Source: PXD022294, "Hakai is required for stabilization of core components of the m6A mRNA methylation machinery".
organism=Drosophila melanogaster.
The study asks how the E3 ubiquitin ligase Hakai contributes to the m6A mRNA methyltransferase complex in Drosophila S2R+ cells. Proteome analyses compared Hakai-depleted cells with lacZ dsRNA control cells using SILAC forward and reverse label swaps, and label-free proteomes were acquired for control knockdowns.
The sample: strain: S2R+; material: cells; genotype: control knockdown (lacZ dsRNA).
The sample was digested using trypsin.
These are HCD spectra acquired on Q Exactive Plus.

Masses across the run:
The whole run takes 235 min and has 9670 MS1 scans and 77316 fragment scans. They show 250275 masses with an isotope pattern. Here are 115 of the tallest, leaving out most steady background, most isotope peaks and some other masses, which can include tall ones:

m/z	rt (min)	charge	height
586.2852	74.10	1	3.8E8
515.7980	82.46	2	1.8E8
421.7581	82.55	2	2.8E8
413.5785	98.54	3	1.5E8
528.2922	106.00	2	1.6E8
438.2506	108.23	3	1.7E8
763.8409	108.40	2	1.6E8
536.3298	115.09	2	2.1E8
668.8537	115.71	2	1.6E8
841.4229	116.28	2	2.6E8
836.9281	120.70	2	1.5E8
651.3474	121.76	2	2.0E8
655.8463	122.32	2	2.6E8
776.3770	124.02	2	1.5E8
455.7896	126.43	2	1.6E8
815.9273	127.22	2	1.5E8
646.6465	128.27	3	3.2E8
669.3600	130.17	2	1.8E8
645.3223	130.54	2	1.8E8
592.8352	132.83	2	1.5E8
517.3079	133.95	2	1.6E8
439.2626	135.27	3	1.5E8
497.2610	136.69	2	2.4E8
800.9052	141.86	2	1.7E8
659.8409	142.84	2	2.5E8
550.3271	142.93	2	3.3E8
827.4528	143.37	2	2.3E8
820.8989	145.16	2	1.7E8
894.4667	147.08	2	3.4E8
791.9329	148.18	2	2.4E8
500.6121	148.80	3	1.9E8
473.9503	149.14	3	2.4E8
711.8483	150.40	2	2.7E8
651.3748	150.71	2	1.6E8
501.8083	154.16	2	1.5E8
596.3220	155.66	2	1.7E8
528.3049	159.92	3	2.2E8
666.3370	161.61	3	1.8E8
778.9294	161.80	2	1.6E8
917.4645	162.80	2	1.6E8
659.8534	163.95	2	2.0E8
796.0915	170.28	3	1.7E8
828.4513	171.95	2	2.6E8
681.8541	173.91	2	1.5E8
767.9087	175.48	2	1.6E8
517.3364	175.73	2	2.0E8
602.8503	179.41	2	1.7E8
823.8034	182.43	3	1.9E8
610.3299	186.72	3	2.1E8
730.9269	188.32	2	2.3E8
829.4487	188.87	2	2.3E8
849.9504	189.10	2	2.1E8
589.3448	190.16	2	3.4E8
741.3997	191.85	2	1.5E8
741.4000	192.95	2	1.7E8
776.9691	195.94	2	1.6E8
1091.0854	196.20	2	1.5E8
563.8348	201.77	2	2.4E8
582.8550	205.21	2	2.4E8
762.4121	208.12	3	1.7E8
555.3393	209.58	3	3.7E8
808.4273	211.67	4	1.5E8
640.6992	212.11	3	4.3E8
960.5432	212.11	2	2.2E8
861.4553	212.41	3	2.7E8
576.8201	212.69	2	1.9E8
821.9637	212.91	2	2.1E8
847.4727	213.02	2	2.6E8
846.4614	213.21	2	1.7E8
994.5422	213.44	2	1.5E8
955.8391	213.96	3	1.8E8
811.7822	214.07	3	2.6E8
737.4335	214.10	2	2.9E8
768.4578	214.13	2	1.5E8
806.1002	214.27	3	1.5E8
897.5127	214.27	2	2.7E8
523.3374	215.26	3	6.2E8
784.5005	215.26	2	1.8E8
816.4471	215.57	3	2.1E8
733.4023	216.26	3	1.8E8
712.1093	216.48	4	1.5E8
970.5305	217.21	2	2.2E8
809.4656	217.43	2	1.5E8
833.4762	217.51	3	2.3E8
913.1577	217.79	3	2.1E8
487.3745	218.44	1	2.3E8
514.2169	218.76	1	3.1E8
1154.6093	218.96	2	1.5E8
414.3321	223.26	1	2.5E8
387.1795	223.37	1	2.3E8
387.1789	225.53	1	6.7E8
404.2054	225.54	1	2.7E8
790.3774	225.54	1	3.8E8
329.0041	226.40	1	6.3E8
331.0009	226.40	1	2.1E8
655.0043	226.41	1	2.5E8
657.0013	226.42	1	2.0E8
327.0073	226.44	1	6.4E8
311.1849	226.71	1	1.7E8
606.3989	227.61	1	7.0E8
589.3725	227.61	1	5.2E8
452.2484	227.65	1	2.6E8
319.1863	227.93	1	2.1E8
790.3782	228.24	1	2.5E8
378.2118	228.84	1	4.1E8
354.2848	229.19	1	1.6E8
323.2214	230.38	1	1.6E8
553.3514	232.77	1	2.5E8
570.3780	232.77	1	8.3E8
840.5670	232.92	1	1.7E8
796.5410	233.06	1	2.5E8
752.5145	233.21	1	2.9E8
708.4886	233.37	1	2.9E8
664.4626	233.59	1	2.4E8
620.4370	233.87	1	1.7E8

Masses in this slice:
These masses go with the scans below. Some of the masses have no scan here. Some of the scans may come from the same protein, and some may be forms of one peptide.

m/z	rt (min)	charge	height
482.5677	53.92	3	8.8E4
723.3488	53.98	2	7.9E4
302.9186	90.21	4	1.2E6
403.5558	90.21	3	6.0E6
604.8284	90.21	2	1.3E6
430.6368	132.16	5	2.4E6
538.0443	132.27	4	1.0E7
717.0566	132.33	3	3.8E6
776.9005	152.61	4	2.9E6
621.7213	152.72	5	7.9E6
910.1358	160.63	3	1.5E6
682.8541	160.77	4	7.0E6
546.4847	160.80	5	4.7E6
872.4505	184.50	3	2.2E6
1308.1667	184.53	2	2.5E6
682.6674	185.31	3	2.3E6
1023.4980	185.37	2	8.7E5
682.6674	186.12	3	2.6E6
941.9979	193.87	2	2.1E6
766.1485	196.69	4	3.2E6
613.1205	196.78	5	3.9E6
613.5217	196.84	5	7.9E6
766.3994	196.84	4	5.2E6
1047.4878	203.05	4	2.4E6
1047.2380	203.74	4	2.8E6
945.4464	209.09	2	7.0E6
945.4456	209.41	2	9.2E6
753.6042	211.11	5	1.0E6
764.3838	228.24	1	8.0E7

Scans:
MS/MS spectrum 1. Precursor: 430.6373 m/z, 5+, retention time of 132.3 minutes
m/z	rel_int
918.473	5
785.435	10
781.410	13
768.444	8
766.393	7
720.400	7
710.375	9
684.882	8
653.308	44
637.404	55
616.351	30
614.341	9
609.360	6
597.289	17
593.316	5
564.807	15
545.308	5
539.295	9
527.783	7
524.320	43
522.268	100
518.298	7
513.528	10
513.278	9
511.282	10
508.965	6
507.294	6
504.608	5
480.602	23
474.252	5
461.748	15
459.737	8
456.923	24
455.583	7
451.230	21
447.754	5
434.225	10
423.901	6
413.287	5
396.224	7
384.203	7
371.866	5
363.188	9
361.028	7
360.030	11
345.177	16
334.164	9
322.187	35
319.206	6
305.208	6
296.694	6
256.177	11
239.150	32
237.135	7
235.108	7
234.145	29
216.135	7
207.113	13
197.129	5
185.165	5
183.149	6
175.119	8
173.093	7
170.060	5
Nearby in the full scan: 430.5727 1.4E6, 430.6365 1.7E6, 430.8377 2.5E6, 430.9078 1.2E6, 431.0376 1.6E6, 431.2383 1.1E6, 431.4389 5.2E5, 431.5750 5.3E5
Call: VRPGEVFHVPLHAIYAESK
Probability: 99%
From: Intermembrane lipid transfer protein Vps13 (Vps13, A1Z713)
Marked peaks: 234.145 [y2] | 363.188 [y3] | 434.225 [y4] | 597.289 [y5] | 710.375 [y6] | 781.410 [y7] | 918.473 [y8] | 459.737 [y8^2] | 564.807 [y10^2] | 614.341 [y11^2] | 455.583 [y12^3] | 504.608 [y13^3] | 256.177 [b2] | 539.295 [b5] | 785.435 [b7] | 461.748 [b8^2] | 511.282 [b9^2] | 616.351 [b11^2] | 684.882 [b12^2] | 456.923 [b12^3] | 720.400 [b13^2] | 480.602 [b13^3] | 518.298 [b14^3] | 216.135 [y2-H2O] | 345.177 [y3-H2O] | 173.093 [y3-H2O^2] | 451.230 [y8-NH3^2] | 239.150 [b2-NH3] | 522.268 [b5-NH3] | 197.129 [int. VP] | 207.113 [int. YA-CO] | 235.108 [int. YA] | 237.135 [int. HV] | 322.187 [int. LHA] | 384.203 [int. VFH]

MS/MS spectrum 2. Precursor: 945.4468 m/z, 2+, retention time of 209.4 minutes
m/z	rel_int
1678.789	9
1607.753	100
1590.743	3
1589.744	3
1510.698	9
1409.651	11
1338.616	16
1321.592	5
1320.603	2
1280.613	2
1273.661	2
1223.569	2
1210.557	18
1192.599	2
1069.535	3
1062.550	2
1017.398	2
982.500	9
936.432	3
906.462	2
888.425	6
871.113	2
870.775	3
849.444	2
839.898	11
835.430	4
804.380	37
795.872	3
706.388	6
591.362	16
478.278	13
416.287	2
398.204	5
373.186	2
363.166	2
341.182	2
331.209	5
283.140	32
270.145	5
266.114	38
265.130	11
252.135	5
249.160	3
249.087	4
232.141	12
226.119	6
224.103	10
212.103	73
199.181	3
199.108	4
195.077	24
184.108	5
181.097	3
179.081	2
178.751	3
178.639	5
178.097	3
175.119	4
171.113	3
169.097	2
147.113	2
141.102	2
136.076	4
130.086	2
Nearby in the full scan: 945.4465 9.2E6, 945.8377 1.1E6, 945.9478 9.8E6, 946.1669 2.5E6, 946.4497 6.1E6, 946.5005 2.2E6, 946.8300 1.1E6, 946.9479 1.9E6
Call: NPAPTAQC[+125.0477]FEDIFVGR
Probability: 99%
From: Intermembrane lipid transfer protein Vps13 (Vps13, A1Z713)
Marked peaks: 175.119 [y1] | 232.141 [y2] | 331.209 [y3] | 478.278 [y4] | 591.362 [y5] | 706.388 [y6] | 835.430 [y7] | 982.500 [y8] | 1210.557 [y9] | 1338.616 [y10] | 1409.651 [y11] | 1510.698 [y12] | 1607.753 [y13] | 804.380 [y13^2] | 1678.789 [y14] | 839.898 [y14^2] | 888.425 [y15^2] | 212.103 [b2] | 283.140 [b3] | 1320.603 [y10-H2O] | 1321.592 [y10-NH3] | 1589.744 [y13-H2O] | 795.872 [y13-NH3^2] | 195.077 [b2-NH3] | 265.130 [b3-H2O] | 266.114 [b3-NH3] | 363.166 [b4-NH3] | 184.108 [a2] | 936.432 [precursor-H2O^2] | 141.102 [int. PA-CO] | 169.097 [int. PA] | 171.113 [int. PT-CO] | 181.097 [int. PT-H2O] | 199.108 [int. PT] | 252.135 [int. APT-H2O] | 270.145 [int. APT] | 341.182 [int. APTA] | 398.204 [int. PTAQ] | 1590.743 [y13-H2O isotope]

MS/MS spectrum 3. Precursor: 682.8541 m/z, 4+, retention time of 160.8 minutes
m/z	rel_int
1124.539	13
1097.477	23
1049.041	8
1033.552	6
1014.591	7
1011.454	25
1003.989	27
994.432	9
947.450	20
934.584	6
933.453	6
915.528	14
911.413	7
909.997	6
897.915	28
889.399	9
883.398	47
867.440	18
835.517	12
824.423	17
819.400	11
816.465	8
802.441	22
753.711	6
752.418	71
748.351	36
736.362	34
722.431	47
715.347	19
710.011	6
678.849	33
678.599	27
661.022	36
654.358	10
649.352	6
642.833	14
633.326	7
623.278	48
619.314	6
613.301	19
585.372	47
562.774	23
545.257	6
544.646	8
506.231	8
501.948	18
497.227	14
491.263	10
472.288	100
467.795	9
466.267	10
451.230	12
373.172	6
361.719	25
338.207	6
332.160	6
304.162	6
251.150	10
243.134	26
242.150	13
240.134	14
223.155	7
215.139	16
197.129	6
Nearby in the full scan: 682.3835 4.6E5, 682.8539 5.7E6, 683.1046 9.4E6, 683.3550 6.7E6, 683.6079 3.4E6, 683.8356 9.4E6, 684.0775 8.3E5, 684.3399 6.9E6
Call: KEDFLDYGEKPVNSGDVLHLPTVR
Probability: 99%
From: Intermembrane lipid transfer protein Vps13 (Vps13, A1Z713)
Marked peaks: 472.288 [y4] | 585.372 [y5] | 722.431 [y6] | 361.719 [y6^2] | 835.517 [y7] | 934.584 [y8] | 467.795 [y8^2] | 654.358 [y12^2] | 752.418 [y14^2] | 501.948 [y14^3] | 816.465 [y15^2] | 544.646 [y15^3] | 661.022 [y18^3] | 824.423 [y22^3] | 867.440 [y23^3] | 373.172 [b3] | 633.326 [b5] | 748.351 [b6] | 911.413 [b7] | 1097.477 [b9] | 897.915 [b16^2] | 947.450 [b17^2] | 1003.989 [b18^2] | 715.347 [b19^3] | 240.134 [b2-H2O] | 889.399 [b16-NH3^2] | 678.599 [precursor-NH3^4] | 197.129 [int. PV] | 223.155 [int. LH-CO] | 251.150 [int. LH] | 678.849 [precursor-NH3^4 isotope]

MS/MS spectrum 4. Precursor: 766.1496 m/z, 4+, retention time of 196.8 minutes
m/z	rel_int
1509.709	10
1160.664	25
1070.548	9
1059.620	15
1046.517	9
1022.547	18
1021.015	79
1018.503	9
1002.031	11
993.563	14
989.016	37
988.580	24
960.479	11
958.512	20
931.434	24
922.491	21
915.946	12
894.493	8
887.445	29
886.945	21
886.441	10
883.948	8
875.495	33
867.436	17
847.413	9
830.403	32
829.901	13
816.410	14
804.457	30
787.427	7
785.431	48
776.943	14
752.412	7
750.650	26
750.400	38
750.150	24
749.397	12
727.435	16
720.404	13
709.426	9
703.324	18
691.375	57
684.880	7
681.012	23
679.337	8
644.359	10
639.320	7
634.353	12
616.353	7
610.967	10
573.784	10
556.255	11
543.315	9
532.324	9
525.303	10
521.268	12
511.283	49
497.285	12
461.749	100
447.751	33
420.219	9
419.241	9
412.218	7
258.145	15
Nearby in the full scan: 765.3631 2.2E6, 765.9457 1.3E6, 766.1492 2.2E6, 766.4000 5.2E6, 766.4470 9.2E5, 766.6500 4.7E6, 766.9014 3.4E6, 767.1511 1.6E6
Compared with scan 1, the neutral mass is about 912.42 Da heavier. Shared peaks include scan 1's b7, b8^2, b9^2, b11^2, b12^2 and b13^2. Moved by the same mass, divided by the ion's charge: scan 1's y5 to 1509.709 (y12 here), y8^2 to 915.946 (y15^2 here), y10^2 to 1021.015 (y17^2 here), y11^2 to 1070.548 (y18^2 here).
Call: VRPGEVFHVPLHAIYAESKDLFFSM[+15.9949]R
Probability: 99%
From: Intermembrane lipid transfer protein Vps13 (Vps13, A1Z713)
Marked peaks: 556.255 [y4] | 703.324 [y5] | 816.410 [y6] | 931.434 [y7] | 573.784 [y9^2] | 1509.709 [y12] | 847.413 [y14^2] | 915.946 [y15^2] | 610.967 [y15^3] | 1021.015 [y17^2] | 681.012 [y17^3] | 1070.548 [y18^2] | 785.431 [b7] | 922.491 [b8] | 461.749 [b8^2] | 511.283 [b9^2] | 616.353 [b11^2] | 684.880 [b12^2] | 720.404 [b13^2] | 776.943 [b14^2] | 958.512 [b17^2] | 1002.031 [b18^2] | 749.397 [b20^3] | 752.412 [y6-CH4SO] | 867.436 [y7-CH4SO] | 521.268 [y8-H2O^2] | 883.948 [y15-CH4SO^2] | 989.016 [y17-CH4SO^2] | 894.493 [a8] | 750.150 [precursor-CH4SO^4] | 419.241 [int. PLHA] | 532.324 [int. PLHAI] | 750.400 [precursor-CH4SO^4 isotope] | 750.650 [precursor-CH4SO^4 2nd isotope]

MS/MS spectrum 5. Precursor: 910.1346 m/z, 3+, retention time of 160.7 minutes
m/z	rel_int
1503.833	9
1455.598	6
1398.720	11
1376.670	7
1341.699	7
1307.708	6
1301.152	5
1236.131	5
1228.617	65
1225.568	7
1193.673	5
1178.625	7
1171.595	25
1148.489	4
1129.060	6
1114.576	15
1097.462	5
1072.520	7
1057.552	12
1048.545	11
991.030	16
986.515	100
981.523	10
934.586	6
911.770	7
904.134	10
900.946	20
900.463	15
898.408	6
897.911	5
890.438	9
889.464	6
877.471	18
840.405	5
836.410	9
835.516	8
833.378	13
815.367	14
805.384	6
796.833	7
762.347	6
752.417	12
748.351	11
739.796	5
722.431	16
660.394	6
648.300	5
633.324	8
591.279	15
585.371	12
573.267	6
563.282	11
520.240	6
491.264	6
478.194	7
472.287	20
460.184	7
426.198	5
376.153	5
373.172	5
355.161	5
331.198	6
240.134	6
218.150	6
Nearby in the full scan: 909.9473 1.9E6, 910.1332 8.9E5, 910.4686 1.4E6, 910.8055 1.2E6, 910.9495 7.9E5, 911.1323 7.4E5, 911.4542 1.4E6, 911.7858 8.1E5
The same neutral mass as scan 3, in a different charge state and at about the same time. Shared peaks include that scan's b6, b16^2, y4, y5, y6, y7, y8 and y14^2.
Call: KEDFLDYGEKPVNSGDVLHLPTVR
Probability: 99%
From: Intermembrane lipid transfer protein Vps13 (Vps13, A1Z713)
Marked peaks: 472.287 [y4] | 585.371 [y5] | 722.431 [y6] | 835.516 [y7] | 934.586 [y8] | 1193.673 [y11] | 1307.708 [y12] | 1503.833 [y14] | 752.417 [y14^2] | 991.030 [y18^2] | 1048.545 [y19^2] | 1178.625 [y21^2] | 1236.131 [y22^2] | 373.172 [b3] | 520.240 [b4] | 633.324 [b5] | 748.351 [b6] | 1225.568 [b10] | 840.405 [b15^2] | 897.911 [b16^2] | 1072.520 [b19^2] | 1129.060 [b20^2] | 240.134 [b2-H2O] | 355.161 [b3-H2O] | 904.134 [precursor-H2O^3] | 898.408 [b16^2 isotope]

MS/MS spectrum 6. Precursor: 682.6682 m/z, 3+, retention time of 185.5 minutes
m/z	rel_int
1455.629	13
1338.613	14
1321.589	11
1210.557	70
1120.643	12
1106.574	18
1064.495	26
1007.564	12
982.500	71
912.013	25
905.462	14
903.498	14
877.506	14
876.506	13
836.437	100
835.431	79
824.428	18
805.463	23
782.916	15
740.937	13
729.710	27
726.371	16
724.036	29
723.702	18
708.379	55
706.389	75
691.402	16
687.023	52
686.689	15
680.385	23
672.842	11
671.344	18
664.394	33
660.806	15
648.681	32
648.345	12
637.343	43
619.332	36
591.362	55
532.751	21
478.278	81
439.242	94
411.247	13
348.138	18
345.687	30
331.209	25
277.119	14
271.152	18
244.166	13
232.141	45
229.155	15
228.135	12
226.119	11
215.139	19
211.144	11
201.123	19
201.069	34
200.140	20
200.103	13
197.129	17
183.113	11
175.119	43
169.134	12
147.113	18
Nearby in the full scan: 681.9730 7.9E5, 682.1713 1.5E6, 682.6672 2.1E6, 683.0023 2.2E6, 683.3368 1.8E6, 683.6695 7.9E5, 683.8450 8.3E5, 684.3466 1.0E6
Against scan 2, the neutral mass is about 156.10 Da heavier. The peaks in common include scan 2's y3, y4, y5, y6, y7, y8, y9 and y10. Moved by the same mass: scan 2's b3 to 439.242 (b4 here).
Call: RNPAPTAQC[+125.0477]FEDIFVGR
Probability: 99%
From: Intermembrane lipid transfer protein Vps13 (Vps13, A1Z713)
Marked peaks: 175.119 [y1] | 232.141 [y2] | 331.209 [y3] | 478.278 [y4] | 591.362 [y5] | 706.389 [y6] | 835.431 [y7] | 982.500 [y8] | 1210.557 [y9] | 1338.613 [y10] | 271.152 [b2] | 439.242 [b4] | 637.343 [b6] | 708.379 [b7] | 836.437 [b8] | 1064.495 [b9] | 532.751 [b9^2] | 1455.629 [b12] | 1321.589 [y10-NH3] | 660.806 [y10-H2O^2] | 619.332 [b6-H2O] | 345.687 [b7-H2O^2] | 411.247 [a4] | 680.385 [a7] | 200.103 [int. AQ] | 277.119 [int. FE]

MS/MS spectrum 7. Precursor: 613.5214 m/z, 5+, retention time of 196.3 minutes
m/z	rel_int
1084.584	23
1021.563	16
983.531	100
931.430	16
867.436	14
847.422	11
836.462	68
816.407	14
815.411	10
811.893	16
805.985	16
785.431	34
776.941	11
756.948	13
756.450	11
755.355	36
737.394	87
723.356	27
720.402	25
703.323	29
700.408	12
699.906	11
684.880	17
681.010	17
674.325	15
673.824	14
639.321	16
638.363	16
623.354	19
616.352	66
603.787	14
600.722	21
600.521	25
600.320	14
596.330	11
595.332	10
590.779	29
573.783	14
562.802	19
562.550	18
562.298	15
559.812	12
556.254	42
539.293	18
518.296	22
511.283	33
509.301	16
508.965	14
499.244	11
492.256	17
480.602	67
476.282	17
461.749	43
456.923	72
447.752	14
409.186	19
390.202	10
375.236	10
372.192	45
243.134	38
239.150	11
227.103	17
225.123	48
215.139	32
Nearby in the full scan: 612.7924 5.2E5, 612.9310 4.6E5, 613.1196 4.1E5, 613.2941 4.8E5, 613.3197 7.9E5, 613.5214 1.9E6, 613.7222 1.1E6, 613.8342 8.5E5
Call: VRPGEVFHVPLHAIYAESKDLFFSM[+15.9949]R as its M+2 isotope
Probability: 99%
From: Intermembrane lipid transfer protein Vps13 (Vps13, A1Z713)
Marked peaks: 409.186 [y3] | 556.254 [y4] | 703.323 [y5] | 816.407 [y6] | 931.430 [y7] | 573.783 [y9^2] | 673.824 [y11^2] | 755.355 [y12^2] | 811.893 [y13^2] | 847.422 [y14^2] | 681.010 [y17^3] | 539.293 [b5] | 638.363 [b6] | 785.431 [b7] | 461.749 [b8^2] | 1021.563 [b9] | 511.283 [b9^2] | 559.812 [b10^2] | 616.352 [b11^2] | 684.880 [b12^2] | 456.923 [b12^3] | 720.402 [b13^2] | 480.602 [b13^3] | 776.941 [b14^2] | 518.296 [b14^3] | 596.330 [b16^3] | 492.256 [y4-CH4SO] | 639.321 [y5-CH4SO] | 867.436 [y7-CH4SO] | 723.356 [y12-CH4SO^2] | 239.150 [b2-NH3] | 600.320 [precursor-CH4SO^5] | 600.521 [precursor-CH4SO^5 isotope] | 600.722 [precursor-CH4SO^5 2nd isotope] | 674.325 [y11^2 isotope]

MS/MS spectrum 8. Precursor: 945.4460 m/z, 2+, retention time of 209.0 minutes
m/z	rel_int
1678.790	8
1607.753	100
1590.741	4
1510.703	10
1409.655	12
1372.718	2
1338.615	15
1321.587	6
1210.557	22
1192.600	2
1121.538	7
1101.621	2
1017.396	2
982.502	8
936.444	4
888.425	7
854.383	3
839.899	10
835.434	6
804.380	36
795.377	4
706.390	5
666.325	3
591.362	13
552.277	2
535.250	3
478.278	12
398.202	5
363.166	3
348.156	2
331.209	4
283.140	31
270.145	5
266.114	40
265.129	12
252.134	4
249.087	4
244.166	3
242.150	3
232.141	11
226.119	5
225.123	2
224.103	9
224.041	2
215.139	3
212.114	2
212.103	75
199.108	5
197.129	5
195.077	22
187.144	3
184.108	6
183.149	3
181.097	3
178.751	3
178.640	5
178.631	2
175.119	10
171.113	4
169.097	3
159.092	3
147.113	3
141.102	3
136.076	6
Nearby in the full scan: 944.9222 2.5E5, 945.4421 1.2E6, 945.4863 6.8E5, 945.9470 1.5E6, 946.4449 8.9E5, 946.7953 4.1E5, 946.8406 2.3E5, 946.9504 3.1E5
Same precursor as scan 2 and at about the same time. The peaks in common include scan 2's y10, y11, y12, y13, y13^2, y14, y14^2 and y15^2.
Call: NPAPTAQC[+125.0477]FEDIFVGR
Probability: 99%
From: Intermembrane lipid transfer protein Vps13 (Vps13, A1Z713)
Marked peaks: 175.119 [y1] | 232.141 [y2] | 331.209 [y3] | 478.278 [y4] | 591.362 [y5] | 706.390 [y6] | 835.434 [y7] | 982.502 [y8] | 1210.557 [y9] | 1338.615 [y10] | 1409.655 [y11] | 1510.703 [y12] | 1607.753 [y13] | 804.380 [y13^2] | 1678.790 [y14] | 839.899 [y14^2] | 888.425 [y15^2] | 212.103 [b2] | 283.140 [b3] | 552.277 [b6] | 1321.587 [y10-NH3] | 1590.741 [y13-NH3] | 795.377 [y13-H2O^2] | 195.077 [b2-NH3] | 265.129 [b3-H2O] | 266.114 [b3-NH3] | 363.166 [b4-NH3] | 535.250 [b6-NH3] | 184.108 [a2] | 936.444 [precursor-H2O^2] | 141.102 [int. PA-CO] | 169.097 [int. PA] | 171.113 [int. PT-CO] | 181.097 [int. PT-H2O] | 199.108 [int. PT] | 252.134 [int. APT-H2O] | 270.145 [int. APT] | 398.202 [int. PTAQ]

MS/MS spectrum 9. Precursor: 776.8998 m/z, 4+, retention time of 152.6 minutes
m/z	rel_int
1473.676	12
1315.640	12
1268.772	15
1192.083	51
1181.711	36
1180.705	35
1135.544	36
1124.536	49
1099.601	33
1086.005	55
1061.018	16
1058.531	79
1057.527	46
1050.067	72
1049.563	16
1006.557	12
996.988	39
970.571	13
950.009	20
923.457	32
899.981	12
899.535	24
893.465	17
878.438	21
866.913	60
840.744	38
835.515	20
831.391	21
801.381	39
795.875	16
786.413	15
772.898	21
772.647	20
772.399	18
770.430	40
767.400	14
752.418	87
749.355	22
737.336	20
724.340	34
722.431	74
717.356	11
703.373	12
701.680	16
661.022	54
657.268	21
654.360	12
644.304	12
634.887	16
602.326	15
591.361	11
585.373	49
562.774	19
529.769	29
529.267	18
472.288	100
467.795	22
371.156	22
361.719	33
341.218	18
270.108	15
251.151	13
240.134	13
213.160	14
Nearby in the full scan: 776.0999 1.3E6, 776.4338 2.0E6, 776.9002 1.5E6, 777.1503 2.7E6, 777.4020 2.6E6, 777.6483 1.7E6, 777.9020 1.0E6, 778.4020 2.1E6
Against scan 3, the neutral mass is about 376.18 Da heavier. Shared peaks include that scan's y5, y6, y6^2, y7, y8^2, y12^2, y14^2 and y18^3. Moved by the same mass, divided by the ion's charge: that scan's b3 to 749.355 (b6 here), b6 to 1124.536 (b9 here), b9 to 1473.676 (b12 here), b16^2 to 1086.005 (b19^2 here), b17^2 to 1135.544 (b20^2 here).
Call: GYRKEDFLDYGEKPVNSGDVLHLPTVR
Probability: 90%
From: Intermembrane lipid transfer protein Vps13 (Vps13, A1Z713)
Marked peaks: 472.288 [y4] | 585.373 [y5] | 722.431 [y6] | 361.719 [y6^2] | 835.515 [y7] | 467.795 [y8^2] | 654.360 [y12^2] | 752.418 [y14^2] | 661.022 [y18^3] | 749.355 [b6] | 1124.536 [b9] | 562.774 [b9^2] | 644.304 [b10^2] | 1473.676 [b12] | 737.336 [b12^2] | 801.381 [b13^2] | 1086.005 [b19^2] | 724.340 [b19^3] | 1135.544 [b20^2] | 1192.083 [b21^2] | 840.744 [b22^3] | 878.438 [b23^3] | 772.399 [precursor-H2O^4] | 772.647 [precursor-NH3^4] | 213.160 [int. VL] | 251.151 [int. LH] | 772.898 [precursor-NH3^4 isotope]

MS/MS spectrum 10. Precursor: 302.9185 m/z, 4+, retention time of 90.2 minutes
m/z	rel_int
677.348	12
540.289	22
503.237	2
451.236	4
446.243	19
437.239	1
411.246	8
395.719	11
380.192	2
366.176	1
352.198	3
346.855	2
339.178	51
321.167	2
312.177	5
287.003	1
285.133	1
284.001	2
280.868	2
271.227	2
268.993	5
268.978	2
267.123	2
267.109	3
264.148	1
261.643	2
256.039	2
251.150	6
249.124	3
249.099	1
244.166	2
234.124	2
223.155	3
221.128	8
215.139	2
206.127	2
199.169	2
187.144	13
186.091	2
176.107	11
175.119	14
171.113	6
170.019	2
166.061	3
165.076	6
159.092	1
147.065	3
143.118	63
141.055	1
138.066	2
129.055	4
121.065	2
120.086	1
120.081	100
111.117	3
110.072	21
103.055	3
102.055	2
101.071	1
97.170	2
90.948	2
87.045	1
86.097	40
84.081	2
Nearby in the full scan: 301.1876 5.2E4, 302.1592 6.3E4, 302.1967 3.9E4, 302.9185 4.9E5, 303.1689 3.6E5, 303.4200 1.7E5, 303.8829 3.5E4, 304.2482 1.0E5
Call: GIFTLHEVHR
Probability: 99%
From: Intermembrane lipid transfer protein Vps13 (Vps13, A1Z713)
Marked peaks: 175.119 [y1] | 312.177 [y2] | 411.246 [y3] | 206.127 [y3^2] | 540.289 [y4] | 677.348 [y5] | 339.178 [y5^2] | 395.719 [y6^2] | 264.148 [y6^3] | 446.243 [y7^2] | 346.855 [y8^3] | 171.113 [b2] | 261.643 [y4-H2O^2] | 437.239 [y7-H2O^2] | 143.118 [a2] | 187.144 [int. TL-CO] | 215.139 [int. TL] | 221.128 [int. FT-CO] | 223.155 [int. LH-CO] | 249.099 [int. HE-H2O] | 249.124 [int. FT] | 251.150 [int. LH] | 267.109 [int. HE] | 352.198 [int. TLH] | 366.176 [int. HEV] | 380.192 [int. LHE] | 503.237 [int. HEVH] | 86.097 [immonium L/I] | 102.055 [immonium E] | 110.072 [immonium H] | 120.081 [immonium F]

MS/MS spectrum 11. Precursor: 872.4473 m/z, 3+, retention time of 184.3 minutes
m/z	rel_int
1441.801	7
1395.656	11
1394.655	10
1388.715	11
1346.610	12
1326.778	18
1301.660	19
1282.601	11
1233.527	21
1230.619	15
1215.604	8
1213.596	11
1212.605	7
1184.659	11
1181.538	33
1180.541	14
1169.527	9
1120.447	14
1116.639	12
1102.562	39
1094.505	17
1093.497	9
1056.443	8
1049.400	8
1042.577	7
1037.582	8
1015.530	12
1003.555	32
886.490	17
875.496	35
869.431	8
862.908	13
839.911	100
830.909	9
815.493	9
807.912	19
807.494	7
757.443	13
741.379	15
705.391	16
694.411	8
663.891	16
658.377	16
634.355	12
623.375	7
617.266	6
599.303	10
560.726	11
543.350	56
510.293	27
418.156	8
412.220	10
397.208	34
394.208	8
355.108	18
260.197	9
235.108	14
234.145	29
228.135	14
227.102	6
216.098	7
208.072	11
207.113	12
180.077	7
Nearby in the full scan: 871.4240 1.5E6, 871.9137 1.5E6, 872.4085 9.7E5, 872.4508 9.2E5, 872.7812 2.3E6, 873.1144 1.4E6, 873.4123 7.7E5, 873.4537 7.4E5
Call: GGTPVGANSTLLM[+15.9949]VAQSEEVDPSVIK
Probability: 90%
From: Intermembrane lipid transfer protein Vps13 (Vps13, A1Z713)
Marked peaks: 260.197 [y2] | 543.350 [y5] | 658.377 [y6] | 757.443 [y7] | 886.490 [y8] | 1015.530 [y9] | 1102.562 [y10] | 1230.619 [y11] | 1301.660 [y12] | 216.098 [b3] | 412.220 [b5] | 1215.604 [b13] | 1212.605 [y11-H2O] | 1213.596 [y11-NH3] | 394.208 [b5-H2O] | 228.135 [int. VGA]
Another precursor seems to contribute: SSQDPLLQGLAGTLSTR [z=2] - 418.156 [b4] | 634.355 [y6] | 705.391 [y7] | 741.379 [b7] | 869.431 [b8] | 875.496 [y9] | 1003.555 [y10] | 1116.639 [y11] | 1326.778 [y13] | 1441.801 [y14]

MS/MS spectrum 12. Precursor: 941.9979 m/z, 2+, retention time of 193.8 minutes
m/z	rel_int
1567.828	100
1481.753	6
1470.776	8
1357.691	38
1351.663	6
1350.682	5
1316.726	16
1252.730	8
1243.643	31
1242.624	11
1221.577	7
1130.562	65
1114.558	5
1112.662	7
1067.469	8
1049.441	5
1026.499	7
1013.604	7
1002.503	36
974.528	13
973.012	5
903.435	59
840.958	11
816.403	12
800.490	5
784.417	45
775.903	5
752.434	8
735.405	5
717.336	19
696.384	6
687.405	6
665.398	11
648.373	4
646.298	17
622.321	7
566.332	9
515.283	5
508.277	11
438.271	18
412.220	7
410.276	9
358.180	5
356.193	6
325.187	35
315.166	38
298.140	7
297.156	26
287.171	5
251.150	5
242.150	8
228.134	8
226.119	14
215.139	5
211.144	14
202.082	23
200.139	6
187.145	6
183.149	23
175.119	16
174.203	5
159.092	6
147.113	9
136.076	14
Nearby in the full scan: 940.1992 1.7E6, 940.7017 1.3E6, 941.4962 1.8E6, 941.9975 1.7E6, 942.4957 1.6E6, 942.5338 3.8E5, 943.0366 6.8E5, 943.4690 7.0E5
Call: NSLPINIQVSVAGC[+125.0477]SVR as its M+1 isotope
Probability: 99%
From: Intermembrane lipid transfer protein Vps13 (Vps13, A1Z713)
Marked peaks: 175.119 [y1] | 646.298 [y5] | 717.336 [y6] | 816.403 [y7] | 903.435 [y8] | 1002.503 [y9] | 1130.562 [y10] | 1243.643 [y11] | 622.321 [y11^2] | 1357.691 [y12] | 1470.776 [y13] | 1567.828 [y14] | 784.417 [y14^2] | 840.958 [y15^2] | 202.082 [b2] | 315.166 [b3] | 412.220 [b4] | 752.434 [b7] | 775.903 [y14-NH3^2] | 297.156 [b3-H2O] | 298.140 [b3-NH3] | 508.277 [b5-NH3] | 735.405 [b7-NH3] | 287.171 [a3] | 183.149 [int. LP-CO] | 200.139 [int. IN-CO] | 211.144 [int. LP] | 228.134 [int. IN] | 242.150 [int. IQ] | 325.187 [int. PIN] | 356.193 [int. NIQ] | 438.271 [int. LPIN] | 566.332 [int. PINIQ] | 665.398 [int. PINIQV]

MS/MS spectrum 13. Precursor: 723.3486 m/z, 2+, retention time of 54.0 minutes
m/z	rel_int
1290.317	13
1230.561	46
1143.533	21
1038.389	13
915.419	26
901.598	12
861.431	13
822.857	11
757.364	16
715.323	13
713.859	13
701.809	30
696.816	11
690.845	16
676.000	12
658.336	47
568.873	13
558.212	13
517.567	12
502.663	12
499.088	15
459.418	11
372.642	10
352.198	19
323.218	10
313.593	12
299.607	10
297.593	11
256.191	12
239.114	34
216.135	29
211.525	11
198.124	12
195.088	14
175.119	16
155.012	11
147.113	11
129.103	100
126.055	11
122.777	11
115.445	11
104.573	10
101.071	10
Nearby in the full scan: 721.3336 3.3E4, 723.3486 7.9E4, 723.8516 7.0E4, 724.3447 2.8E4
Call: SKSEVYFENTNK
Probability: 85%
From: Intermembrane lipid transfer protein Vps13 (Vps13, A1Z713)
Marked peaks: 147.113 [y1] | 915.419 [y7] | 1143.533 [y9] | 1230.561 [y10] | 216.135 [b2] | 129.103 [y1-H2O] | 198.124 [b2-H2O]

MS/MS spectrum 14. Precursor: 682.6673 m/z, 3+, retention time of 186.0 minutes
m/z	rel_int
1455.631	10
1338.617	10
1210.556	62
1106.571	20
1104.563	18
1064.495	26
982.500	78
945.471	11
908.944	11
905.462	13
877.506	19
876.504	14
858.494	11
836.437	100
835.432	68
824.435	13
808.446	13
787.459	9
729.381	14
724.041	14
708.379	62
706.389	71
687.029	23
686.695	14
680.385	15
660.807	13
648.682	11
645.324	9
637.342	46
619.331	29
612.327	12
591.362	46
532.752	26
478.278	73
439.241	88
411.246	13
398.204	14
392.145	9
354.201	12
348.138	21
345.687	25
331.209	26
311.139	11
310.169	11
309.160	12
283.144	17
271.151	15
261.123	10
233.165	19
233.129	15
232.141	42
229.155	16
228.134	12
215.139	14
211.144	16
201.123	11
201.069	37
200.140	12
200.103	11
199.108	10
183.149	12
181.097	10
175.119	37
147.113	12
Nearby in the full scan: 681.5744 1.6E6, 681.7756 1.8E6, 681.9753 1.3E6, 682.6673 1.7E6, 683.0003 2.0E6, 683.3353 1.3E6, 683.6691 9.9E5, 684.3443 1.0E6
Same precursor as scan 6. Shared peaks include scan 6's y3, y4, y5, y6, y7, y8, y9 and y10.
Call: RNPAPTAQC[+125.0477]FEDIFVGR
Probability: 99%
From: Intermembrane lipid transfer protein Vps13 (Vps13, A1Z713)
Marked peaks: 175.119 [y1] | 232.141 [y2] | 331.209 [y3] | 478.278 [y4] | 591.362 [y5] | 706.389 [y6] | 835.432 [y7] | 982.500 [y8] | 1210.556 [y9] | 1338.617 [y10] | 271.151 [b2] | 439.241 [b4] | 637.342 [b6] | 708.379 [b7] | 836.437 [b8] | 1064.495 [b9] | 532.752 [b9^2] | 1455.631 [b12] | 660.807 [y10-H2O^2] | 619.331 [b6-H2O] | 310.169 [b6-H2O^2] | 345.687 [b7-H2O^2] | 411.246 [a4] | 680.385 [a7] | 808.446 [a8] | 181.097 [int. PT-H2O] | 199.108 [int. PT] | 200.103 [int. AQ] | 392.145 [int. FED] | 398.204 [int. PTAQ]

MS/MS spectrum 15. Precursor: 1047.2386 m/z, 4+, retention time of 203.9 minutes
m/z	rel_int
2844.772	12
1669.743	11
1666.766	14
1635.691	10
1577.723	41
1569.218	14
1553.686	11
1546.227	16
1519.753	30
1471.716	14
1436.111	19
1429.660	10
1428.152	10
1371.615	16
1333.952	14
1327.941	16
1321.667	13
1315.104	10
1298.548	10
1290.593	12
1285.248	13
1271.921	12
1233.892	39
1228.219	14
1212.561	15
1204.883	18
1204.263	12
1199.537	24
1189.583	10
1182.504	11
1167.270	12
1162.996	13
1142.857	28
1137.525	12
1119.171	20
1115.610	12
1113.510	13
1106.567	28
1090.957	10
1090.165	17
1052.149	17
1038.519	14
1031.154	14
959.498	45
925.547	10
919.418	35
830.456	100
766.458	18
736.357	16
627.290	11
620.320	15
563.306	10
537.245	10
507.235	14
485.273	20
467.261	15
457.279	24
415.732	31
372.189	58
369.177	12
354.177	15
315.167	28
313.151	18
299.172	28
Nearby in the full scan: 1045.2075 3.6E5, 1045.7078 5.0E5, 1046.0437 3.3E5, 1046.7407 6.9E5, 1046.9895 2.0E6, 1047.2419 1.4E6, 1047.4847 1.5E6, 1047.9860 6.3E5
Call: SVQGISWASNPSDLNYSHQLHC[+125.0477]DPTNTFEPLIM[+15.9949]NAR as its M+2 isotope
Probability: 85%
From: Intermembrane lipid transfer protein Vps13 (Vps13, A1Z713)
Marked peaks: 507.235 [y4] | 620.320 [y5] | 830.456 [y7] | 415.732 [y7^2] | 959.498 [y8] | 1106.567 [y9] | 1321.667 [y11] | 1519.753 [y13] | 1371.615 [y22^2] | 1577.723 [y26^2] | 1052.149 [y26^3] | 1090.165 [y27^3] | 1119.171 [y28^3] | 1142.857 [y29^3] | 1204.883 [y30^3] | 1233.892 [y31^3] | 1290.593 [y33^3] | 315.167 [b3] | 372.189 [b4] | 485.273 [b5] | 766.458 [y7-CH4SO] | 1569.218 [y26-NH3^2] | 1669.743 [y28-NH3^2] | 354.177 [b4-H2O] | 467.261 [b5-H2O] | 457.279 [a5] | 299.172 [int. QGI] | 313.151 [int. PTN]

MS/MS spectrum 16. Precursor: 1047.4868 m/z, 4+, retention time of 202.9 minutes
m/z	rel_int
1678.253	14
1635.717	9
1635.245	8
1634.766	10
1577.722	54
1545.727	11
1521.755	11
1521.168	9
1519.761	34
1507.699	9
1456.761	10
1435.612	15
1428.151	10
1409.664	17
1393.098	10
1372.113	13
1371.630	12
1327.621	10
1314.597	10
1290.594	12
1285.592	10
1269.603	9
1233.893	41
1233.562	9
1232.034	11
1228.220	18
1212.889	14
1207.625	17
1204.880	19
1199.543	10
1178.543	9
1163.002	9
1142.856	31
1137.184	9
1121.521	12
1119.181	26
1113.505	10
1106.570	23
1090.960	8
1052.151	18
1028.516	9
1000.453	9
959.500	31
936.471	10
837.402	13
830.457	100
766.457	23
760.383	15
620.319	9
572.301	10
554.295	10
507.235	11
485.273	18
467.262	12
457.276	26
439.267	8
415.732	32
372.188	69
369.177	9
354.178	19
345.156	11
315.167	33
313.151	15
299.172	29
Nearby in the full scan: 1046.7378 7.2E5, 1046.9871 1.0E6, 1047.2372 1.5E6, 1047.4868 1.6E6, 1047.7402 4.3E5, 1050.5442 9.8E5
Call: SVQGISWASNPSDLNYSHQLHC[+125.0477]DPTNTFEPLIM[+15.9949]NAR as its M+3 isotope
Probability: 70%
Other candidates: SVQGISWASN[+0.9840]PSDLNYSHQLHC[+125.0477]DPTNTFEPLIM[+15.9949]NAR as its M+2 isotope, probability 25%
A deamidated peptide is hard to tell from a heavier isotope of the unmodified one.
From: Intermembrane lipid transfer protein Vps13 (Vps13, A1Z713)
Marked peaks for the leading candidate: 507.235 [y4] | 620.319 [y5] | 830.457 [y7] | 415.732 [y7^2] | 959.500 [y8] | 1106.570 [y9] | 1207.625 [y10] | 1519.761 [y13] | 760.383 [y13^2] | 1000.453 [y16^2] | 1314.597 [y21^2] | 1371.630 [y22^2] | 1577.722 [y26^2] | 1052.151 [y26^3] | 1678.253 [y28^2] | 1119.181 [y28^3] | 1142.856 [y29^3] | 1204.880 [y30^3] | 1233.893 [y31^3] | 1290.594 [y33^3] | 315.167 [b3] | 372.188 [b4] | 485.273 [b5] | 572.301 [b6] | 766.457 [y7-CH4SO] | 1545.727 [y26-CH4SO^2] | 354.178 [b4-H2O] | 467.262 [b5-H2O] | 554.295 [b6-H2O] | 457.276 [a5] | 299.172 [int. QGI] | 313.151 [int. PTN] | 345.156 [int. SWA]

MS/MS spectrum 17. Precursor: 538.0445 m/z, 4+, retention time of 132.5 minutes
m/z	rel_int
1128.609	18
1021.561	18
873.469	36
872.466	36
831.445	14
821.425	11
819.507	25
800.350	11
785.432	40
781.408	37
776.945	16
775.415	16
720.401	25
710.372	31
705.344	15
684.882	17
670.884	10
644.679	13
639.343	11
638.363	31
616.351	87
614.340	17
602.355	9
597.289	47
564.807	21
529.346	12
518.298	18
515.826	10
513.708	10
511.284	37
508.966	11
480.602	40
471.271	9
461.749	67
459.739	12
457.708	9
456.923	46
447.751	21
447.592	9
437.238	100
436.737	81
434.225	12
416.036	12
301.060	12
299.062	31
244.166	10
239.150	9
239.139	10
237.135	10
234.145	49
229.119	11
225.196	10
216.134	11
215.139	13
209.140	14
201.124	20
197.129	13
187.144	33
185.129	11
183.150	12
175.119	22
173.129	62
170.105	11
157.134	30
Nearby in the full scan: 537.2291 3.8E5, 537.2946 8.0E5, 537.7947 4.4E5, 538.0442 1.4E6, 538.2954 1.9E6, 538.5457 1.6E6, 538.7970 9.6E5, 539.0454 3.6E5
Same neutral mass as scan 1, at another charge and at about the same time. Shared peaks include that scan's y2, y4, y5, y6, y7, y8^2, y10^2 and y11^2.
Call: VRPGEVFHVPLHAIYAESK
Probability: 99%
From: Intermembrane lipid transfer protein Vps13 (Vps13, A1Z713)
Marked peaks: 234.145 [y2] | 434.225 [y4] | 597.289 [y5] | 710.372 [y6] | 781.408 [y7] | 459.739 [y8^2] | 1128.609 [y10] | 564.807 [y10^2] | 614.340 [y11^2] | 638.363 [b6] | 785.432 [b7] | 461.749 [b8^2] | 1021.561 [b9] | 511.284 [b9^2] | 616.351 [b11^2] | 684.882 [b12^2] | 456.923 [b12^3] | 720.401 [b13^2] | 480.602 [b13^3] | 776.945 [b14^2] | 518.298 [b14^3] | 639.343 [b17^3] | 216.134 [y2-H2O] | 239.150 [b2-NH3] | 157.134 [int. AI-CO] | 185.129 [int. AI] | 197.129 [int. VP] | 201.124 [int. EV-CO] | 209.140 [int. HV-CO] | 229.119 [int. EV] | 237.135 [int. HV]

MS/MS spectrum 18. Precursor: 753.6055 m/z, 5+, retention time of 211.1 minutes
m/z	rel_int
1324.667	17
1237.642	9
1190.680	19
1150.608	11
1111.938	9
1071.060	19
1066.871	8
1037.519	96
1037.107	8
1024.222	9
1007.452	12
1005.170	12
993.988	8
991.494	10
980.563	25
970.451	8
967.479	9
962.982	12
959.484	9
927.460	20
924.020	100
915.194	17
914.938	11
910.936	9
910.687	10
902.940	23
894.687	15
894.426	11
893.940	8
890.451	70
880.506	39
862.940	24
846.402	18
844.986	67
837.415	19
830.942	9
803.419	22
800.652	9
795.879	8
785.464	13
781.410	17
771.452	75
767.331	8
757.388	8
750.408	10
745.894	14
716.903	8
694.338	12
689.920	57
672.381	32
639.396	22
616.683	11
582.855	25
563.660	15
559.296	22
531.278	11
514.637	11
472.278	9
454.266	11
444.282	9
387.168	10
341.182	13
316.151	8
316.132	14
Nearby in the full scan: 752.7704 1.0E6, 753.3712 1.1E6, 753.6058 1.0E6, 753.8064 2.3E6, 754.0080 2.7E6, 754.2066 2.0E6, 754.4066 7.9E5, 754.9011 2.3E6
Call: SKSEVYFENTNKYTLLSAFYTIHLRPPLYLR
Probability: 90%
From: Intermembrane lipid transfer protein Vps13 (Vps13, A1Z713)
Marked peaks: 582.855 [y9^2] | 639.396 [y10^2] | 689.920 [y11^2] | 771.452 [y12^2] | 514.637 [y12^3] | 844.986 [y13^2] | 563.660 [y13^3] | 880.506 [y14^2] | 924.020 [y15^2] | 980.563 [y16^2] | 1037.107 [y17^2] | 1024.222 [y25^3] | 531.278 [b5] | 694.338 [b6] | 970.451 [b8] | 795.879 [b13^2] | 846.402 [b14^2] | 902.940 [b15^2] | 959.484 [b16^2] | 893.940 [b15-H2O^2] | 894.426 [b15-NH3^2] | 993.988 [b17-H2O^2] | 316.151 [int. SEV]

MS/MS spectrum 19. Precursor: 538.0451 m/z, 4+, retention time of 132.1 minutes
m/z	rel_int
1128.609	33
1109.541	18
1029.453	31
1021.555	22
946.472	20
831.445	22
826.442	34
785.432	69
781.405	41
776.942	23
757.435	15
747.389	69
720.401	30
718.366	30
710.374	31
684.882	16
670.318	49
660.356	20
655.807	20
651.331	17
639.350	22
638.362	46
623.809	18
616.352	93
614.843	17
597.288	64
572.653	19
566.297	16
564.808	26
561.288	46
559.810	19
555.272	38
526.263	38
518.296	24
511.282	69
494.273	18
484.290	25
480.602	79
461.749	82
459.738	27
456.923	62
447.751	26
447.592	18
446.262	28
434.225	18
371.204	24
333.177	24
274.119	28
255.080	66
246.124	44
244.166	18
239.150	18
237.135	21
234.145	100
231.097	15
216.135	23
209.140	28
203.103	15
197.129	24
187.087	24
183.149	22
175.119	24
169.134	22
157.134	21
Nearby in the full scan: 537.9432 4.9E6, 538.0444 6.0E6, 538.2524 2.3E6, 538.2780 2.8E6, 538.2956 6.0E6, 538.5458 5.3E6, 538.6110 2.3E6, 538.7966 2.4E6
The same neutral mass as scan 1, in a different charge state and at about the same time. Shared peaks include scan 1's b14^3, y2, y4, y5, y6, y7, y8^2 and y10^2.
Call: VRPGEVFHVPLHAIYAESK
Probability: 99%
From: Intermembrane lipid transfer protein Vps13 (Vps13, A1Z713)
Marked peaks: 234.145 [y2] | 434.225 [y4] | 597.288 [y5] | 710.374 [y6] | 781.405 [y7] | 459.738 [y8^2] | 1128.609 [y10] | 564.808 [y10^2] | 638.362 [b6] | 785.432 [b7] | 461.749 [b8^2] | 1021.555 [b9] | 511.282 [b9^2] | 559.810 [b10^2] | 616.352 [b11^2] | 684.882 [b12^2] | 456.923 [b12^3] | 720.401 [b13^2] | 480.602 [b13^3] | 776.942 [b14^2] | 518.296 [b14^3] | 572.653 [b15^3] | 639.350 [b17^3] | 216.135 [y2-H2O] | 239.150 [b2-NH3] | 757.435 [a7] | 169.134 [int. VP-CO] | 197.129 [int. VP] | 209.140 [int. HV-CO] | 237.135 [int. HV]

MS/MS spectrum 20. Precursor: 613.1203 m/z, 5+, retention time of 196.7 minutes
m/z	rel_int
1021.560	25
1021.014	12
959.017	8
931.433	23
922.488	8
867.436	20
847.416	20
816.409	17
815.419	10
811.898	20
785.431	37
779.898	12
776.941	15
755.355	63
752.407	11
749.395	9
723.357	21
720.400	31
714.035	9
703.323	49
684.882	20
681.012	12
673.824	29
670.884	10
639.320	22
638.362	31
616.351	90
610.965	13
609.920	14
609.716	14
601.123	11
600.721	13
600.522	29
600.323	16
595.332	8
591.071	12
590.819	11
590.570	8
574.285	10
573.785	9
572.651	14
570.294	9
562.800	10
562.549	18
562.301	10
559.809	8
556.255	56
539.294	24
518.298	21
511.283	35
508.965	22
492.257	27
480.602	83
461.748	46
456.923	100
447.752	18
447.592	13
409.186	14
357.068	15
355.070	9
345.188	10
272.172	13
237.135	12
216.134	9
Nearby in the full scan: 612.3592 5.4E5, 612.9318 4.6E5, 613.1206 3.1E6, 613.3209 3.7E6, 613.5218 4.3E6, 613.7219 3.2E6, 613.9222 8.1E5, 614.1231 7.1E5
The same neutral mass as scan 4, at another charge and at about the same time. The peaks in common include that scan's y5, y6, y7, y9^2, y14^2, y15^3, y17^2 and y17^3.
Call: VRPGEVFHVPLHAIYAESKDLFFSM[+15.9949]R
Probability: 99%
From: Intermembrane lipid transfer protein Vps13 (Vps13, A1Z713)
Marked peaks: 409.186 [y3] | 556.255 [y4] | 703.323 [y5] | 816.409 [y6] | 931.433 [y7] | 573.785 [y9^2] | 673.824 [y11^2] | 755.355 [y12^2] | 811.898 [y13^2] | 847.416 [y14^2] | 610.965 [y15^3] | 1021.014 [y17^2] | 681.012 [y17^3] | 714.035 [y18^3] | 539.294 [b5] | 638.362 [b6] | 785.431 [b7] | 922.488 [b8] | 461.748 [b8^2] | 1021.560 [b9] | 511.283 [b9^2] | 559.809 [b10^2] | 616.351 [b11^2] | 684.882 [b12^2] | 456.923 [b12^3] | 720.400 [b13^2] | 480.602 [b13^3] | 776.941 [b14^2] | 518.298 [b14^3] | 572.651 [b15^3] | 749.395 [b20^3] | 345.188 [y3-CH4SO] | 492.257 [y4-CH4SO] | 752.407 [y6-CH4SO] | 867.436 [y7-CH4SO] | 723.357 [y12-CH4SO^2] | 779.898 [y13-CH4SO^2] | 815.419 [y14-CH4SO^2] | 600.323 [precursor-CH4SO^5] | 609.716 [precursor-NH3^5] | 216.134 [int. SK] | 237.135 [int. HV] | 574.285 [y9^2 isotope] | 600.522 [precursor-CH4SO^5 isotope] | 600.721 [precursor-CH4SO^5 2nd isotope] | 609.920 [precursor-NH3^5 isotope]

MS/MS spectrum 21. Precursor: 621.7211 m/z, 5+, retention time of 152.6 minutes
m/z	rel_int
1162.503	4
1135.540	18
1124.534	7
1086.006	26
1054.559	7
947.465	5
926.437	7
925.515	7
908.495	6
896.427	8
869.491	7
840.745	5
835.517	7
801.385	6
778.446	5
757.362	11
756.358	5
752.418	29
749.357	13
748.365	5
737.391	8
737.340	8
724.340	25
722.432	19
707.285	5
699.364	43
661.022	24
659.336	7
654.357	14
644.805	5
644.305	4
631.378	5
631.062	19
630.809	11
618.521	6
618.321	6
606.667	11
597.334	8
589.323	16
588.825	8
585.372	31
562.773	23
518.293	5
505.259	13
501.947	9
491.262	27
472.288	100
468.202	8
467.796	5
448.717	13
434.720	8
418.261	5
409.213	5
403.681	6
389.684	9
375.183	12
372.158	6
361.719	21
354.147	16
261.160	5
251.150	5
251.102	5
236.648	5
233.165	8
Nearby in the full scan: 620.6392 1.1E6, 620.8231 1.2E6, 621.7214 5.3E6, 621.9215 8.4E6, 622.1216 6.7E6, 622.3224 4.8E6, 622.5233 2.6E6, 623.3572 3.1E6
The same neutral mass as scan 9, in a different charge state and at about the same time. Recurring here: scan 9's y5, y6, y6^2, y7, y8^2, y12^2, y14^2 and y18^3.
Call: GYRKEDFLDYGEKPVNSGDVLHLPTVR
Probability: 99%
From: Intermembrane lipid transfer protein Vps13 (Vps13, A1Z713)
Marked peaks: 472.288 [y4] | 236.648 [y4^2] | 585.372 [y5] | 722.432 [y6] | 361.719 [y6^2] | 835.517 [y7] | 418.261 [y7^2] | 467.796 [y8^2] | 597.334 [y11^2] | 654.357 [y12^2] | 752.418 [y14^2] | 501.947 [y14^3] | 606.667 [y17^3] | 661.022 [y18^3] | 699.364 [y19^3] | 749.357 [b6] | 375.183 [b6^2] | 896.427 [b7] | 448.717 [b7^2] | 505.259 [b8^2] | 1124.534 [b9] | 562.773 [b9^2] | 644.305 [b10^2] | 737.340 [b12^2] | 801.385 [b13^2] | 1086.006 [b19^2] | 724.340 [b19^3] | 1135.540 [b20^2] | 757.362 [b20^3] | 840.745 [b22^3] | 588.825 [y11-NH3^2] | 947.465 [b16-H2O^2] | 618.321 [precursor-NH3^5] | 233.165 [int. FL-CO] | 251.150 [int. LH] | 261.160 [int. FL] | 618.521 [precursor-NH3^5 isotope] | 644.805 [b10^2 isotope]

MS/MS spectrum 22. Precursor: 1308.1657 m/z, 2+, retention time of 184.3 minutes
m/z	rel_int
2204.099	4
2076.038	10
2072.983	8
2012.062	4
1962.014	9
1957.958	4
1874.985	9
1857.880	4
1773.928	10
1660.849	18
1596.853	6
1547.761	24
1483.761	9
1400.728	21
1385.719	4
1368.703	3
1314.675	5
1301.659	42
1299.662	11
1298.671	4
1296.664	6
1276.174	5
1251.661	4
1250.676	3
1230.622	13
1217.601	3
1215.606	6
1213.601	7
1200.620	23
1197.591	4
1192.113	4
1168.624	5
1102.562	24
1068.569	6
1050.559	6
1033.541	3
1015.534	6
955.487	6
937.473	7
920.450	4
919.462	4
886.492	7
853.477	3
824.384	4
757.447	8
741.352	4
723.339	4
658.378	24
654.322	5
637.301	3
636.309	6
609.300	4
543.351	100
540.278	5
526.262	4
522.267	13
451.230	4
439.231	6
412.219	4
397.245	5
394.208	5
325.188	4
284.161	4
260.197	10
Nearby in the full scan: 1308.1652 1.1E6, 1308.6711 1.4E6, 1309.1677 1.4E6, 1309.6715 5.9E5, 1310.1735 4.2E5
The same neutral mass as scan 11, in a different charge state and at about the same time. Shared peaks include scan 11's y5, y6, y7, y8, y9, y10, y11 and y12.
Call: GGTPVGANSTLLM[+15.9949]VAQSEEVDPSVIK
Probability: 99%
From: Intermembrane lipid transfer protein Vps13 (Vps13, A1Z713)
Marked peaks: 260.197 [y2] | 543.351 [y5] | 658.378 [y6] | 757.447 [y7] | 886.492 [y8] | 1015.534 [y9] | 1102.562 [y10] | 1230.622 [y11] | 1301.659 [y12] | 1400.728 [y13] | 1547.761 [y14] | 1660.849 [y15] | 1773.928 [y16] | 1874.985 [y17] | 1962.014 [y18] | 2076.038 [y19] | 2204.099 [y21] | 1200.620 [y23^2] | 412.219 [b5] | 540.278 [b7] | 654.322 [b8] | 741.352 [b9] | 955.487 [b11] | 1068.569 [b12] | 1215.606 [b13] | 1314.675 [b14] | 1385.719 [b15] | 1957.958 [b20] | 2072.983 [b21] | 1213.601 [y11-NH3] | 1483.761 [y14-CH4SO] | 1596.853 [y15-CH4SO] | 2012.062 [y19-CH4SO] | 1168.624 [y23-CH4SO^2] | 1192.113 [y23-NH3^2] | 394.208 [b5-H2O] | 451.230 [b6-H2O] | 522.267 [b7-H2O] | 636.309 [b8-H2O] | 637.301 [b8-NH3] | 723.339 [b9-H2O] | 824.384 [b10-H2O] | 937.473 [b11-H2O] | 1050.559 [b12-H2O] | 1197.591 [b13-H2O] | 1250.676 [b14-CH4SO] | 1296.664 [b14-H2O] | 1276.174 [precursor-CH4SO^2] | 1299.662 [precursor-NH3^2] | 284.161 [int. PSV] | 325.188 [int. PVGA] | 397.245 [int. PSVI] | 439.231 [int. PVGAN] | 526.262 [int. PVGANS]

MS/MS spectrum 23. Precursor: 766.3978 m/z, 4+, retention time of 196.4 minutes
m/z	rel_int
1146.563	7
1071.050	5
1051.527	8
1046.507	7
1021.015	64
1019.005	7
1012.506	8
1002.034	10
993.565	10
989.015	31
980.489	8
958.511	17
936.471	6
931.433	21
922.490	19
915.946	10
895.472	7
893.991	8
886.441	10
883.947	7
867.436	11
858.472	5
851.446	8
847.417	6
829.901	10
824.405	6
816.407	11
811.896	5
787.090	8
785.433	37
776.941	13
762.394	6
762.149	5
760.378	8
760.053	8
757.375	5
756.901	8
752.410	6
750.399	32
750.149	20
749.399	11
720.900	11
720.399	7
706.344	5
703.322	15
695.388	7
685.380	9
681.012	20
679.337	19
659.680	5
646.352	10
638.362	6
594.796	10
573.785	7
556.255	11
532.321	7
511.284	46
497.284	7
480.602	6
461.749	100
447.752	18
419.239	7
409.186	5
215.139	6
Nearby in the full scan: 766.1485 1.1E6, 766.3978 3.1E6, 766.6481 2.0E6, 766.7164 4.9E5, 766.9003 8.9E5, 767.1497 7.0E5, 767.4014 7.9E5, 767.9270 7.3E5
Call: VRPGEVFHVPLHAIYAESKDLFFSM[+15.9949]R as its M+1 isotope
Probability: 99%
From: Intermembrane lipid transfer protein Vps13 (Vps13, A1Z713)
Marked peaks: 409.186 [y3] | 556.255 [y4] | 703.322 [y5] | 816.407 [y6] | 931.433 [y7] | 1146.563 [y9] | 573.785 [y9^2] | 811.896 [y13^2] | 847.417 [y14^2] | 915.946 [y15^2] | 1021.015 [y17^2] | 681.012 [y17^3] | 638.362 [b6] | 785.433 [b7] | 922.490 [b8] | 461.749 [b8^2] | 511.284 [b9^2] | 720.399 [b13^2] | 480.602 [b13^3] | 776.941 [b14^2] | 858.472 [b15^2] | 893.991 [b16^2] | 958.511 [b17^2] | 1002.034 [b18^2] | 749.399 [b20^3] | 787.090 [b21^3] | 752.410 [y6-CH4SO] | 867.436 [y7-CH4SO] | 883.947 [y15-CH4SO^2] | 989.015 [y17-CH4SO^2] | 1012.506 [y17-NH3^2] | 750.149 [precursor-CH4SO^4] | 419.239 [int. PLHA] | 532.321 [int. PLHAI] | 695.388 [int. PLHAIY] | 720.900 [b13^2 isotope] | 750.399 [precursor-CH4SO^4 isotope]

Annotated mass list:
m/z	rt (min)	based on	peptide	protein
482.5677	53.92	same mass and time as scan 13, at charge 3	SKSEVYFENTNK	Vps13
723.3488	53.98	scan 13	SKSEVYFENTNK	Vps13
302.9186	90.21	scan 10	GIFTLHEVHR	Vps13
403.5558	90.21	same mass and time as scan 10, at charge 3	GIFTLHEVHR	Vps13
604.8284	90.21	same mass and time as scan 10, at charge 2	GIFTLHEVHR	Vps13
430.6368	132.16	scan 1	VRPGEVFHVPLHAIYAESK	Vps13
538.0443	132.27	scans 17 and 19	VRPGEVFHVPLHAIYAESK	Vps13
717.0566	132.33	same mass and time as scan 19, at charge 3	VRPGEVFHVPLHAIYAESK	Vps13
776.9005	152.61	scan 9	GYRKEDFLDYGEKPVNSGDVLHLPTVR	Vps13
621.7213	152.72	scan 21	GYRKEDFLDYGEKPVNSGDVLHLPTVR	Vps13
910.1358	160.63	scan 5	KEDFLDYGEKPVNSGDVLHLPTVR	Vps13
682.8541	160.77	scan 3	KEDFLDYGEKPVNSGDVLHLPTVR	Vps13
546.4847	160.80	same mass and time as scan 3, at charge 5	KEDFLDYGEKPVNSGDVLHLPTVR	Vps13
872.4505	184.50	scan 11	GGTPVGANSTLLM[+15.9949]VAQSEEVDPSVIK	Vps13
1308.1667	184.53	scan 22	GGTPVGANSTLLM[+15.9949]VAQSEEVDPSVIK	Vps13
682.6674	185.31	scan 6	RNPAPTAQC[+125.0477]FEDIFVGR	Vps13
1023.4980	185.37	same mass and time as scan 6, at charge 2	RNPAPTAQC[+125.0477]FEDIFVGR	Vps13
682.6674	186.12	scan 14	RNPAPTAQC[+125.0477]FEDIFVGR	Vps13
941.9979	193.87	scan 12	NSLPINIQVSVAGC[+125.0477]SVR as its M+1 isotope	Vps13
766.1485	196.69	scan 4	VRPGEVFHVPLHAIYAESKDLFFSM[+15.9949]R	Vps13
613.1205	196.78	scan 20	VRPGEVFHVPLHAIYAESKDLFFSM[+15.9949]R	Vps13
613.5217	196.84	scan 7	VRPGEVFHVPLHAIYAESKDLFFSM[+15.9949]R as its M+2 isotope	Vps13
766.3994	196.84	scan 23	VRPGEVFHVPLHAIYAESKDLFFSM[+15.9949]R as its M+1 isotope	Vps13
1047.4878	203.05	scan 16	SVQGISWASNPSDLNYSHQLHC[+125.0477]DPTNTFEPLIM[+15.9949]NAR as its M+3 isotope (uncertain)	Vps13
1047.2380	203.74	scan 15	SVQGISWASNPSDLNYSHQLHC[+125.0477]DPTNTFEPLIM[+15.9949]NAR as its M+2 isotope	Vps13
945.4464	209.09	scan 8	NPAPTAQC[+125.0477]FEDIFVGR	Vps13
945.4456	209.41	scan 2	NPAPTAQC[+125.0477]FEDIFVGR	Vps13
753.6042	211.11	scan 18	SKSEVYFENTNKYTLLSAFYTIHLRPPLYLR	Vps13
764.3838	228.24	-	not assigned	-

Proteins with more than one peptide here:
- Scans 1, 2, 3, 4, 5, 6, 7, 8, 9, 10, 11, 12, 13, 14, 15, 16, 17, 18, 19, 20, 21, 22 and 23: 12 peptides of Intermembrane lipid transfer protein Vps13 (Vps13, A1Z713). These scans cover residues 1974-2009, 2109-2151, 2156-2191, 2193-2240 and 2257-2283 of its 3321 residues.